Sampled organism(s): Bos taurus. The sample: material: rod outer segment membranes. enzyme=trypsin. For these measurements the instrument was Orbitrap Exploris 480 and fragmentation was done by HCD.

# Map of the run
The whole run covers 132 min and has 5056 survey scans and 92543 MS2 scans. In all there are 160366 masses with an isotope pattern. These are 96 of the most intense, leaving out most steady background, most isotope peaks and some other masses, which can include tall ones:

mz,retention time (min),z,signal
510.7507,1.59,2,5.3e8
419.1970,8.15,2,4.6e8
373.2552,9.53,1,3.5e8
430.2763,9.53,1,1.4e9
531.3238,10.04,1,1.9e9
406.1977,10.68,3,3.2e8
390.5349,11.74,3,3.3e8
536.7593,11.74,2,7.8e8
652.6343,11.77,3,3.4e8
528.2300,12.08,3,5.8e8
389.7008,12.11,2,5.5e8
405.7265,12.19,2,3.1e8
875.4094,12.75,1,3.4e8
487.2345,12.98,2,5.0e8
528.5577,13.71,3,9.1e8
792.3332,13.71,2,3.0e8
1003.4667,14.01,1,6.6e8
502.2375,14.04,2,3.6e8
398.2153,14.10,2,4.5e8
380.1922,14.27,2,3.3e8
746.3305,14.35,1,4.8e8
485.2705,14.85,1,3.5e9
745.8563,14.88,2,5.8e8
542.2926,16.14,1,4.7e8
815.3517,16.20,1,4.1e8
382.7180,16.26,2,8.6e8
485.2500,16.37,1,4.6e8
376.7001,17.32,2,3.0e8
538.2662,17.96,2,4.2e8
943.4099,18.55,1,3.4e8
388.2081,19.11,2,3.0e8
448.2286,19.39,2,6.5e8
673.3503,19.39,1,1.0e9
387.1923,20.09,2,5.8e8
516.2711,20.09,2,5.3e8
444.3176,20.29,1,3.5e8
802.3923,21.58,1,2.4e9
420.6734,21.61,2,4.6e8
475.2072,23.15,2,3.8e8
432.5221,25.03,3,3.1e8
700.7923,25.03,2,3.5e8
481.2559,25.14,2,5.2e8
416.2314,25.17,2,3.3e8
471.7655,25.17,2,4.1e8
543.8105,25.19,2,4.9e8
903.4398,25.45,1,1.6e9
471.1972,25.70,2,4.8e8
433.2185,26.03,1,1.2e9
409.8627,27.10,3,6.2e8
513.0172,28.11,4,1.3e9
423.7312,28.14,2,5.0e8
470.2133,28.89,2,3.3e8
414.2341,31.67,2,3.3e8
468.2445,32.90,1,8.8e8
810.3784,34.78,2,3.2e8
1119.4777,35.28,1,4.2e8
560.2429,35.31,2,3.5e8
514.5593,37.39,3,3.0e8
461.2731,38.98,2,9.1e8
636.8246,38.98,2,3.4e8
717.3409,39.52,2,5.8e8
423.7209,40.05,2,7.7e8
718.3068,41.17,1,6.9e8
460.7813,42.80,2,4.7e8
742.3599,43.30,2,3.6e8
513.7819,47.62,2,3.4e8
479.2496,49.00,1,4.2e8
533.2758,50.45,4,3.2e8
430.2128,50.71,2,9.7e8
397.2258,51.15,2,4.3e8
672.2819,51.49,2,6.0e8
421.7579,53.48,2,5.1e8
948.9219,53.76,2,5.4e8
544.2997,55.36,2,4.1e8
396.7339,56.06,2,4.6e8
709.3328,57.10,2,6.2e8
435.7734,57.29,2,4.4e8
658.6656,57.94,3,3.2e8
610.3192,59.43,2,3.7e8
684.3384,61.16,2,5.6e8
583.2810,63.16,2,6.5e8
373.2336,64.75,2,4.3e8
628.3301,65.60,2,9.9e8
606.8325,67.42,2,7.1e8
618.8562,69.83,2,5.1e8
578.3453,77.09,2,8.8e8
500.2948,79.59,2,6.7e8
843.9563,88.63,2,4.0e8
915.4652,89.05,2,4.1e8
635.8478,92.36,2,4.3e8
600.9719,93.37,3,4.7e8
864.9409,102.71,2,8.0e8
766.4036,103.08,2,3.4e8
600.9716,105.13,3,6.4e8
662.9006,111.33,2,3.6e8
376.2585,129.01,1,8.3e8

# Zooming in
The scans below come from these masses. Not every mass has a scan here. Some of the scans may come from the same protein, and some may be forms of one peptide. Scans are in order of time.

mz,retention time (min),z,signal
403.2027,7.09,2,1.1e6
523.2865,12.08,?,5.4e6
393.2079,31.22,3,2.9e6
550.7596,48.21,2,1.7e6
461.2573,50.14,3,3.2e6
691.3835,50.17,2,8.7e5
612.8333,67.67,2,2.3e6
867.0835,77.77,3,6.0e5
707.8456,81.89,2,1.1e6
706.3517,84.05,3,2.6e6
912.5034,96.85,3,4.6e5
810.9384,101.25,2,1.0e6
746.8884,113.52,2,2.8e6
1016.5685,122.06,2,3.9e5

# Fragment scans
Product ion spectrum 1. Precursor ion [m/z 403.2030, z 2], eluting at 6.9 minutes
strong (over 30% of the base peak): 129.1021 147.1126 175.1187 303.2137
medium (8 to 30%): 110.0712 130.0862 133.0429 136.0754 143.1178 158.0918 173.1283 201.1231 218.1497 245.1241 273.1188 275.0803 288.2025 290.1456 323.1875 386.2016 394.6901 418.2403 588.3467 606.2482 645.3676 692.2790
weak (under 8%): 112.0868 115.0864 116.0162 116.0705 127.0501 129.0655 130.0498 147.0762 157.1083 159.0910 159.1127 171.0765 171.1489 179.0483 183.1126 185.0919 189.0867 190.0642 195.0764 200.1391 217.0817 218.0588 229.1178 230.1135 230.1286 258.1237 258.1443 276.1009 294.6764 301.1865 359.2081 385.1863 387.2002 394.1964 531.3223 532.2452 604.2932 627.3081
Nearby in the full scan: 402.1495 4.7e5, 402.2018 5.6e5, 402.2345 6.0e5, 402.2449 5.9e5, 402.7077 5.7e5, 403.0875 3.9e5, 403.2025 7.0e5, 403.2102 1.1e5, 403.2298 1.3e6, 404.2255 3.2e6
Proposed peptides: {"C[+57.0215]GGIDKR": "near certain"}
Protein: Elongation factor 1-alpha 1 (EEF1A1, P68103) (or a close relative)
Annotated peaks: imm(R-NH3) at 112.0868 | a1 at 133.0429 | y1-H2O at 157.1083 | y1-NH3 at 158.0918 | y1 at 175.1187 | a2 at 190.0642 | b2 at 218.0588 | b3 at 275.0803 | y5++ at 294.6764 | y2 at 303.2137 | y6++ at 323.1875 | prec-H2O++ at 394.1964 | prec-NH3++ at 394.6901 | y3 at 418.2403 | y4 at 531.3223 | y5 at 588.3467 | y6 at 645.3676

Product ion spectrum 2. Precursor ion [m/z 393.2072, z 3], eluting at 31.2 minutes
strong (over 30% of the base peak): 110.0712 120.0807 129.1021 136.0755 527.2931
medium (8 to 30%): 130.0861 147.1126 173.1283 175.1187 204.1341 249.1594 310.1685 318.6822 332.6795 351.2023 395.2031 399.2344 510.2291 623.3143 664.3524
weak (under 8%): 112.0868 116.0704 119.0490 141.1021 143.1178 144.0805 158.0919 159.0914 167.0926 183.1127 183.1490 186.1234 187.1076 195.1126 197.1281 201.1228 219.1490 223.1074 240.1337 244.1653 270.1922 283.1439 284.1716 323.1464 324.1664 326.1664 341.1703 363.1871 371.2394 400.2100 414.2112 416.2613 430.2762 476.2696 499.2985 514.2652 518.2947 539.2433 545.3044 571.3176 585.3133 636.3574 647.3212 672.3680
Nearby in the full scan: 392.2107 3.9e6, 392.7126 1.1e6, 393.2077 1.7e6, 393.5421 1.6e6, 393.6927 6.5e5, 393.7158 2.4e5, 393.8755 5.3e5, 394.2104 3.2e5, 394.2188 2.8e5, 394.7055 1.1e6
Proposed peptides: {"RIEQHYFGK": "near certain"}
Protein: Metaxin-2 (MTX2, F6RBN9)
Annotated peaks: imm(H) at 110.0712 | imm(R-NH3) at 112.0868 | imm(F) at 120.0807 | y1-H2O at 129.1021 | y1-NH3 at 130.0861 | imm(Y) at 136.0755 | y1 at 147.1126 | y2-H2O at 186.1234 | y2-NH3 at 187.1076 | y2 at 204.1341 | b2 at 270.1922 | b5-NH3++ at 324.1664 | y5++ at 326.1664 | b5++ at 332.6795 | y3 at 351.2023 | a3 at 371.2394 | b3 at 399.2344 | b6++ at 414.2112 | a4 at 499.2985 | y4 at 514.2652 | b4 at 527.2931 | a5 at 636.3574 | b5-NH3 at 647.3212 | b5 at 664.3524

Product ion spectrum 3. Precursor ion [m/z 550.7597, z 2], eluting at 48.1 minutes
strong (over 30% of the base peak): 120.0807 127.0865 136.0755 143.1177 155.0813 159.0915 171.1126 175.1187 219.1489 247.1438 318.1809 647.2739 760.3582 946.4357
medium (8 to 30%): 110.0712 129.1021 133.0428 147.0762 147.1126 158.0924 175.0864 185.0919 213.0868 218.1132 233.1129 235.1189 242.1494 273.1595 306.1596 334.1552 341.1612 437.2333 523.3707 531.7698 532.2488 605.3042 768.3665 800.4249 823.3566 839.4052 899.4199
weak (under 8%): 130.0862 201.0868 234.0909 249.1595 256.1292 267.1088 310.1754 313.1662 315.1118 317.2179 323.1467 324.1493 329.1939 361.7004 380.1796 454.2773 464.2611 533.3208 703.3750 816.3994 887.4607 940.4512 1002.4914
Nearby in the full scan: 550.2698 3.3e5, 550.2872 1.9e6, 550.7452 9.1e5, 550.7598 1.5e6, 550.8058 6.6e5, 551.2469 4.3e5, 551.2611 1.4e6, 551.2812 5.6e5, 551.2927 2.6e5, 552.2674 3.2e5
Proposed peptides: {"GPWLDQNDR": "near certain"}
Protein: NADH dehydrogenase [ubiquinone] 1 alpha subcomplex subunit 10, mitochondrial (NDUFA10, P34942)
Annotated peaks: a2 at 127.0865 | b2 at 155.0813 | y1-NH3 at 158.0924 | imm(W) at 159.0915 | y1 at 175.1187 | a3 at 313.1662 | b3-H2O at 323.1467 | b3 at 341.1612 | y4 at 532.2488 | y5 at 647.2739 | y6 at 760.3582 | y7 at 946.4357
Likely co-fragmented peptide: C[+57.0215]TAYFEGPR/2 at m/z 550.75, with y3 at 329.1939 | y5 at 605.3042 | y6 at 768.3665 | y7 at 839.4052 | y8 at 940.4512

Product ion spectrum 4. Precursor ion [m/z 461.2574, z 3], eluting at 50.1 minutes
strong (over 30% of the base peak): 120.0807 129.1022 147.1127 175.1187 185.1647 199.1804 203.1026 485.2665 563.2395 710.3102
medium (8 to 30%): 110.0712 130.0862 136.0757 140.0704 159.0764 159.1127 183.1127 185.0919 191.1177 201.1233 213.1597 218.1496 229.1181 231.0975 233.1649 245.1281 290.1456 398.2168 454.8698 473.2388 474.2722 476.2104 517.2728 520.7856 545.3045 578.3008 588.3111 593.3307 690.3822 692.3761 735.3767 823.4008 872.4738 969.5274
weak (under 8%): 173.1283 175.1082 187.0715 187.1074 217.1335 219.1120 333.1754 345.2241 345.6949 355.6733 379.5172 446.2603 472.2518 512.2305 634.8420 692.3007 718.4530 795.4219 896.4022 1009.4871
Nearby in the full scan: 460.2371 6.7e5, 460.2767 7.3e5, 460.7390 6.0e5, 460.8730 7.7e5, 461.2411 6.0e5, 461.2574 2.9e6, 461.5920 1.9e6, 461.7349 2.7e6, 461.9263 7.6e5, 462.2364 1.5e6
Proposed peptides: {"IIDAPGHRDFIK": "near certain"}
Protein: Elongation factor 1-alpha 1 (EEF1A1, P68103) (or a close relative)
Annotated peaks: imm(H) at 110.0712 | imm(F) at 120.0807 | y1-H2O at 129.1022 | y1-NH3 at 130.0862 | y1 at 147.1127 | a2 at 199.1804 | y8++ at 485.2665 | y9++ at 520.7856 | y10++ at 578.3008 | y11++ at 634.8420 | y7 at 872.4738 | y8 at 969.5274

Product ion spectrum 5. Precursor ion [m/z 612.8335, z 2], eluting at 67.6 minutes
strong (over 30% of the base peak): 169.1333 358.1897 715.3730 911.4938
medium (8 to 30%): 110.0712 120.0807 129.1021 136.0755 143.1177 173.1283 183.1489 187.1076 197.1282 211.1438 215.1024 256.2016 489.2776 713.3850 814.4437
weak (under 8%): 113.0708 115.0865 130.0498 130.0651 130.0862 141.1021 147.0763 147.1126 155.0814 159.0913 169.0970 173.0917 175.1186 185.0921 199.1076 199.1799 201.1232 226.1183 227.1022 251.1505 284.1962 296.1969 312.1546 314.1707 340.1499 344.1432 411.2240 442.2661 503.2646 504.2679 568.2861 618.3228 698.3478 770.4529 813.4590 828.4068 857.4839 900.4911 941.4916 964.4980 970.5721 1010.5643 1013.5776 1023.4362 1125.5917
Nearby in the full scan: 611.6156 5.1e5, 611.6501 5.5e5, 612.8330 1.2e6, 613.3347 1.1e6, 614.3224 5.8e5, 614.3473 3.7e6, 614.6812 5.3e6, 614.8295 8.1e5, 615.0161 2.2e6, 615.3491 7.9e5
Proposed peptides: {"VDVPVPEVQSR": "near certain"}
Protein: NADH dehydrogenase [ubiquinone] 1 alpha subcomplex subunit 10, mitochondrial (NDUFA10, P34942)
Annotated peaks: internal VP-CO at 169.1333 | y1 at 175.1186 | a2 at 187.1076 | internal VP at 197.1282 | internal PE-CO at 199.1076 | b2 at 215.1024 | internal PE at 227.1022 | internal VPV at 296.1969 | internal DVP at 312.1546 | b3 at 314.1707 | y6++ at 358.1897 | b4 at 411.2240 | y4 at 489.2776 | y5 at 618.3228 | y6-NH3 at 698.3478 | y6 at 715.3730 | y7 at 814.4437 | y8 at 911.4938 | y9 at 1010.5643 | y10 at 1125.5917

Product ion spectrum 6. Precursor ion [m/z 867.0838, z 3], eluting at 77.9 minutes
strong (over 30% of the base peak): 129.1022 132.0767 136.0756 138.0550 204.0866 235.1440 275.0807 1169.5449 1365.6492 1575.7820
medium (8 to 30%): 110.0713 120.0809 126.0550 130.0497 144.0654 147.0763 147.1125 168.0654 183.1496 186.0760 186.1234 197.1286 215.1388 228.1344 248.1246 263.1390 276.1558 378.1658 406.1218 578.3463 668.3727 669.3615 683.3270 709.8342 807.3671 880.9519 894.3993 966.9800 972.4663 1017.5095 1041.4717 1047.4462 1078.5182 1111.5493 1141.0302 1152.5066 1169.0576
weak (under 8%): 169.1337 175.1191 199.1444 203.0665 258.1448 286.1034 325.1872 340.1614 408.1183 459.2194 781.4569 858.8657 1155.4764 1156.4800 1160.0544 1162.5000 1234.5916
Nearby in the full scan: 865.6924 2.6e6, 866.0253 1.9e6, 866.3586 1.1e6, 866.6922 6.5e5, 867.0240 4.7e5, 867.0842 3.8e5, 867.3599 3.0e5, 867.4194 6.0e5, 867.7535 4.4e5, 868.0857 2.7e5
Proposed peptides: {"YVDSTTGDGKPLPVQFSGNC[+57.0215]SLEK": "near certain"}
Protein: NADH dehydrogenase [ubiquinone] 1 alpha subcomplex subunit 10, mitochondrial (NDUFA10, P34942)
Annotated peaks: imm(F) at 120.0809 | y1-H2O at 129.1022 | imm(Y) at 136.0756 | y1 at 147.1125 | internal PV-CO at 169.1337 | internal GK at 186.1234 | internal PV at 197.1286 | internal DS at 203.0665 | internal VQ at 228.1344 | a2 at 235.1440 | y2-H2O at 258.1448 | b2 at 263.1390 | internal NC[+57.0215] at 275.0807 | y2 at 276.1558 | internal PVQ at 325.1872 | b3 at 378.1658 | y12++ at 683.3270 | y7 at 807.3671 | y16++ at 880.9519 | y8 at 894.3993 | y18++ at 966.9800 | y19++ at 1017.5095 | y9 at 1041.4717 | y21++ at 1111.5493 | y10-NH3 at 1152.5066 | y22-H2O++ at 1160.0544 | y22++ at 1169.0576 | b12 at 1234.5916 | y12 at 1365.6492 | y14 at 1575.7820

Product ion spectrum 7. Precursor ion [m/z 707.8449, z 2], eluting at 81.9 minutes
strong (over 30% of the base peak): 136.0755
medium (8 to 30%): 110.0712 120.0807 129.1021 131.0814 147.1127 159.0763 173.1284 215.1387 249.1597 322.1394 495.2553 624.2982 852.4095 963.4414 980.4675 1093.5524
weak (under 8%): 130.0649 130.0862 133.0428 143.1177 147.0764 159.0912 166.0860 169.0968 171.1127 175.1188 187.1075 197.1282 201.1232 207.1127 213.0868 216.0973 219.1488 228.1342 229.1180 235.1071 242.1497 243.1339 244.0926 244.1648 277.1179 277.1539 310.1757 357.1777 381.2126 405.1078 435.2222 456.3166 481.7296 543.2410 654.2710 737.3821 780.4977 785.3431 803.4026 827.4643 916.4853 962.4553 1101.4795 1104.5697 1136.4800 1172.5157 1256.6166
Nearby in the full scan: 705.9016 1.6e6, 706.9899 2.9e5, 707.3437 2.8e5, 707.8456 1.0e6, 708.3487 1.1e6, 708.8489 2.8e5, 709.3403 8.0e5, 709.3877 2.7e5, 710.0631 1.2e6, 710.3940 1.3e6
Proposed peptides: {"SAYLQDIENAYK": "near certain"}
Protein: NADH dehydrogenase [ubiquinone] 1 alpha subcomplex subunit 10, mitochondrial (NDUFA10, P34942)
Annotated peaks: y1-H2O at 129.1021 | y1-NH3 at 130.0862 | a2 at 131.0814 | imm(Y) at 136.0755 | y1 at 147.1127 | b2 at 159.0763 | internal DI-CO at 201.1232 | internal AY-CO at 207.1127 | internal IE-CO at 215.1387 | internal QD-CO at 216.0973 | internal DI at 229.1180 | internal AY at 235.1071 | internal LQ at 242.1497 | internal IE at 243.1339 | internal QD at 244.0926 | internal YL-CO at 249.1597 | internal YL at 277.1539 | y2 at 310.1757 | b3 at 322.1394 | internal LQD at 357.1777 | y3 at 381.2126 | b4 at 435.2222 | y8-H2O++ at 481.7296 | y4 at 495.2553 | y5 at 624.2982 | y6 at 737.3821 | y7 at 852.4095 | y8-H2O at 962.4553 | y8-NH3 at 963.4414 | y8 at 980.4675 | y9 at 1093.5524 | y10 at 1256.6166

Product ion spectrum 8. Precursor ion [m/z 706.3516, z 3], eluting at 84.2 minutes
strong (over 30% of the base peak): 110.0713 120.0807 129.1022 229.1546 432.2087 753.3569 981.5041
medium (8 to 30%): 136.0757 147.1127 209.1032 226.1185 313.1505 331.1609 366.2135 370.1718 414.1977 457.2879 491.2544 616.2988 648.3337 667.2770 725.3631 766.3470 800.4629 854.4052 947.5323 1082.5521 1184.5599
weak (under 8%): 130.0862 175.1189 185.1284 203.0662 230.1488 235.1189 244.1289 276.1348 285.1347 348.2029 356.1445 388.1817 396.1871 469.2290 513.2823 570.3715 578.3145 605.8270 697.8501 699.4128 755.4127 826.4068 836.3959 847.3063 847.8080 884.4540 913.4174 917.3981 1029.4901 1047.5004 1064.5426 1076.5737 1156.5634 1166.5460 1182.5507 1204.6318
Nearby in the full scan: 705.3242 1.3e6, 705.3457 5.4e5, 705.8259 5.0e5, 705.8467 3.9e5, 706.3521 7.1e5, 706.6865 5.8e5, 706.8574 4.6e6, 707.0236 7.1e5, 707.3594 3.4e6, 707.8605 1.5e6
Proposed peptides: {"AHQSDQVFQEFTELPGRK": "near certain"}
Protein: NADH dehydrogenase [ubiquinone] 1 alpha subcomplex subunit 10, mitochondrial (NDUFA10, P34942)
Annotated peaks: imm(H) at 110.0713 | imm(F) at 120.0807 | y1-H2O at 129.1022 | y1-NH3 at 130.0862 | y1 at 147.1127 | b2 at 209.1032 | y4 at 457.2879 | y5 at 570.3715 | b6 at 667.2770 | y6 at 699.4128 | b7 at 766.3470 | y7 at 800.4629 | b8 at 913.4174 | y8 at 947.5323 | y9 at 1076.5737 | y10 at 1204.6318

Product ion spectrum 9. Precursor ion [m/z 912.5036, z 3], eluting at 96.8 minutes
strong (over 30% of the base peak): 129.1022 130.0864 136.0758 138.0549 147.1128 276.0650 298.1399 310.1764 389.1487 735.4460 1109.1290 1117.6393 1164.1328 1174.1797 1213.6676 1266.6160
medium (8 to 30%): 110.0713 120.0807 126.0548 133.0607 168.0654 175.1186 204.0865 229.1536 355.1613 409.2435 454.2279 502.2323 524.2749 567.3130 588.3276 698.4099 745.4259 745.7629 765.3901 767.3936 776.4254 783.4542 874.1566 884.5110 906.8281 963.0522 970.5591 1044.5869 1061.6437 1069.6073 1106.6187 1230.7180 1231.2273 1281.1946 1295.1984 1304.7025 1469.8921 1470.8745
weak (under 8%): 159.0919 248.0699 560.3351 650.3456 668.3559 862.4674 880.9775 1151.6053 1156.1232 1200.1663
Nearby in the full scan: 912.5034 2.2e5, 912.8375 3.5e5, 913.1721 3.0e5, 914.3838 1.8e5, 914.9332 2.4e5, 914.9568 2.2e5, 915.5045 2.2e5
Proposed peptides: {"DC[+57.0215]ILPPTRPTDKPLRLPLQDVYK": "near certain"}
Protein: Elongation factor 1-alpha 1 (EEF1A1, P68103)
Annotated peaks: y1-H2O at 129.1022 | y1-NH3 at 130.0864 | imm(Y) at 136.0758 | y1 at 147.1128 | a2 at 248.0699 | b2 at 276.0650 | y2 at 310.1764 | b3 at 389.1487 | y3 at 409.2435 | internal PLQD at 454.2279 | b4 at 502.2323 | y4 at 524.2749 | y12++ at 735.4460 | y7 at 862.4674 | y22+++ at 874.1566 | b15++ at 880.9775 | prec-NH3+++ at 906.8281 | b19++ at 1106.6187 | y19-NH3++ at 1109.1290 | y19++ at 1117.6393 | b20++ at 1164.1328 | y20++ at 1174.1797 | b21++ at 1213.6676 | y21++ at 1230.7180 | y21++ iso1 at 1231.2273 | b11 at 1266.6160 | b22++ at 1295.1984 | y12 at 1469.8921

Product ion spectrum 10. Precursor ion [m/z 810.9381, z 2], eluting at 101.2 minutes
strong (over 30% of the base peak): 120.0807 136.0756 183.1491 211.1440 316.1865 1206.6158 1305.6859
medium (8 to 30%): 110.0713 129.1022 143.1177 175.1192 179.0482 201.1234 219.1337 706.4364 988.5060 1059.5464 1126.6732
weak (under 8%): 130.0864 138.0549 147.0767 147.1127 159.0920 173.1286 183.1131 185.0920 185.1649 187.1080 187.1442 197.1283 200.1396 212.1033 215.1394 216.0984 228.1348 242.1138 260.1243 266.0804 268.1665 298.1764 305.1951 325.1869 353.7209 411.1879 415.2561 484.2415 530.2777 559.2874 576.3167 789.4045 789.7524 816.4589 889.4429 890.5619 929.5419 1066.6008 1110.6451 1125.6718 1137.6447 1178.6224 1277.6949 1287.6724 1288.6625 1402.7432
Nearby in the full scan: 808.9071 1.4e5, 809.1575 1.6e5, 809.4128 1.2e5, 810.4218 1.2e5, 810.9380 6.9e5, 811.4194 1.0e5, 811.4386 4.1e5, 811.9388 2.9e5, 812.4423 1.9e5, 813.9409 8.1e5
Proposed peptides: {"KIGYNPDTVAFVPIS": "near certain"}
Protein: Elongation factor 1-alpha 1 (EEF1A1, P68103)
Annotated peaks: imm(F) at 120.0807 | imm(Y) at 136.0756 | internal PI-CO at 183.1491 | internal VP at 197.1283 | y2-H2O at 201.1234 | internal PI at 211.1440 | internal NP at 212.1033 | y2 at 219.1337 | y3-H2O at 298.1764 | y3 at 316.1865 | y4 at 415.2561 | internal PDTVA at 484.2415 | b10++ at 530.2777 | b5-NH3 at 559.2874 | b5 at 576.3167 | b8 at 889.4429 | b9 at 988.5060 | b10 at 1059.5464 | a11 at 1178.6224 | b11 at 1206.6158 | a12 at 1277.6949 | b12-H2O at 1287.6724 | b12-NH3 at 1288.6625 | b12 at 1305.6859 | b13 at 1402.7432

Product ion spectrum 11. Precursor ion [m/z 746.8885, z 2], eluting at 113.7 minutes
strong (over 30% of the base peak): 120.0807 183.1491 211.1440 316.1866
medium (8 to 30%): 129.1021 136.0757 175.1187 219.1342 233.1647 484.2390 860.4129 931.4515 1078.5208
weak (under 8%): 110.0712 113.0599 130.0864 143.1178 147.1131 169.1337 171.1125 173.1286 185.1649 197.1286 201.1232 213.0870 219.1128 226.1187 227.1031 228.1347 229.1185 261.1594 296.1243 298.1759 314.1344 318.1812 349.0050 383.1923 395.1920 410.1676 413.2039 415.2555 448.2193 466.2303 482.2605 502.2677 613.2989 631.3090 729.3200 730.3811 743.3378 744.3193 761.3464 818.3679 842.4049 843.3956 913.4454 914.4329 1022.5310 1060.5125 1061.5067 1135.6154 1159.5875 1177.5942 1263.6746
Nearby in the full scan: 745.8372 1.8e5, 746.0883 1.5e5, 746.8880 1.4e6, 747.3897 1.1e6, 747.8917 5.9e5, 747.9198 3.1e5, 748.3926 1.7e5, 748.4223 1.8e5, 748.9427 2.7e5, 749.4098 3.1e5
Against scan 10, this peptide measures about 128.10 Da lighter. Shared peaks include scan 10's y2, y3 and y4. Moved by the same mass: that scan's b5 to 448.2193 (b4 here), b8 to 761.3464 (b7 here), b9 to 860.4129 (b8 here), b10 to 931.4515 (b9 here), b11 to 1078.5208 (b10 here).
Proposed peptides: {"IGYNPDTVAFVPIS": "near certain"}
Protein: Elongation factor 1-alpha 1 (EEF1A1, P68103)
Annotated peaks: imm(F) at 120.0807 | imm(Y) at 136.0757 | a2 at 143.1178 | internal VP-CO at 169.1337 | b2 at 171.1125 | internal PI-CO at 183.1491 | internal VP at 197.1286 | y2-H2O at 201.1232 | internal PI at 211.1440 | internal PD at 213.0870 | internal AF at 219.1128 | y2 at 219.1342 | internal PDT-H2O at 296.1243 | y3-H2O at 298.1759 | internal PDT at 314.1344 | y3 at 316.1866 | internal VAF at 318.1812 | internal PDTV at 413.2039 | y4 at 415.2555 | b4 at 448.2193 | internal PDTVA at 484.2390 | internal PDTVAF at 631.3090 | b7-H2O at 743.3378 | b7-NH3 at 744.3193 | b7 at 761.3464 | b8-H2O at 842.4049 | b8-NH3 at 843.3956 | b8 at 860.4129 | b9-H2O at 913.4454 | b9-NH3 at 914.4329 | b9 at 931.4515 | b10-H2O at 1060.5125 | b10-H2O iso1 at 1061.5067 | b10 at 1078.5208 | b11 at 1177.5942

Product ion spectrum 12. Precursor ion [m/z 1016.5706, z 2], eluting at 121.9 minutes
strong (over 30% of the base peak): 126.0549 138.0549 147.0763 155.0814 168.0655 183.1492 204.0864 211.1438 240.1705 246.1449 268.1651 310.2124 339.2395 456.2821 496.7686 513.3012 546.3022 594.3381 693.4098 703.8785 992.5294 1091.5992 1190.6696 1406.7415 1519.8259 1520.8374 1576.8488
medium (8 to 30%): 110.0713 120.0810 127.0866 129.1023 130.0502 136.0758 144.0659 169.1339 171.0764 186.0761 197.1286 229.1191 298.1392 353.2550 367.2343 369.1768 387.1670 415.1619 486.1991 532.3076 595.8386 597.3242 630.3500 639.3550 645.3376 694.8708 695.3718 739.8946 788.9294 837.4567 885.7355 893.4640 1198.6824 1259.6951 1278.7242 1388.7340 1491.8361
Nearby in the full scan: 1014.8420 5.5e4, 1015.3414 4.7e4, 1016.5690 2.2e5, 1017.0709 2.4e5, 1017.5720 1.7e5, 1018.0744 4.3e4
Proposed peptides: {"VPFIHVGNQVVSELGPIVQ": "very likely"}
Protein: Metaxin-2 (MTX2, F6RBN9)
Annotated peaks: imm(H) at 110.0713 | imm(F) at 120.0810 | internal GP-CO at 127.0866 | y1-NH3 at 130.0502 | y1 at 147.0763 | internal GP at 155.0814 | a2 at 169.1339 | internal PI-CO at 183.1492 | b2 at 197.1286 | internal PI at 211.1438 | y2-NH3 at 229.1191 | y2 at 246.1449 | internal LGP at 268.1651 | internal PIV at 310.2124 | internal GPIV at 367.2343 | y4 at 456.2821 | b9++ at 496.7686 | y5 at 513.3012 | b10++ at 546.3022 | b5 at 594.3381 | b11++ at 595.8386 | b12-H2O++ at 630.3500 | b12++ at 639.3550 | b6 at 693.4098 | b13-H2O++ at 694.8708 | b13++ at 703.8785 | b15++ at 788.9294 | b16++ at 837.4567 | b9 at 992.5294 | b10 at 1091.5992 | b11 at 1190.6696 | b12-H2O at 1259.6951 | b13-H2O at 1388.7340 | b13 at 1406.7415 | a14 at 1491.8361 | b14 at 1519.8259 | b14 iso1 at 1520.8374 | b15 at 1576.8488

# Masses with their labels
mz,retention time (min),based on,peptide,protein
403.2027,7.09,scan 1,C[+57.0215]GGIDKR,EEF1A1 (or a close relative)
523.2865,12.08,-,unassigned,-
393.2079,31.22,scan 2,RIEQHYFGK,MTX2
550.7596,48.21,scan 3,GPWLDQNDR,NDUFA10
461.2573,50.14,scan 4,IIDAPGHRDFIK,EEF1A1 (or a close relative)
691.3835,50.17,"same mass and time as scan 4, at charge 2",IIDAPGHRDFIK,EEF1A1 (or a close relative)
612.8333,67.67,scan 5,VDVPVPEVQSR,NDUFA10
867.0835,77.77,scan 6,YVDSTTGDGKPLPVQFSGNC[+57.0215]SLEK,NDUFA10
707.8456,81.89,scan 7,SAYLQDIENAYK,NDUFA10
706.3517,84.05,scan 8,AHQSDQVFQEFTELPGRK,NDUFA10
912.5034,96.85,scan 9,DC[+57.0215]ILPPTRPTDKPLRLPLQDVYK,EEF1A1
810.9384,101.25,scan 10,KIGYNPDTVAFVPIS,EEF1A1
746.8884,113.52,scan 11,IGYNPDTVAFVPIS,EEF1A1
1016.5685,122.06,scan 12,VPFIHVGNQVVSELGPIVQ,MTX2

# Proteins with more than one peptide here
- Scans 1, 4, 9, 10 and 11: 5 peptides of Elongation factor 1-alpha 1 (EEF1A1, P68103). These scans cover residues 31-37, 89-100, 180-194 and 233-255 of its 462 residues. 2 of the peptides could also come from a close relative.
- Scans 2 and 12: 2 peptides of Metaxin-2 (MTX2, F6RBN9). These scans cover residues 73-91 and 249-257 of its 265 residues.
- Scans 3, 5, 6, 7 and 8: 5 peptides of NADH dehydrogenase [ubiquinone] 1 alpha subcomplex subunit 10, mitochondrial (NDUFA10, P34942). These scans cover residues 81-104, 195-205, 219-230, 269-277 and 309-326 of its 343 residues.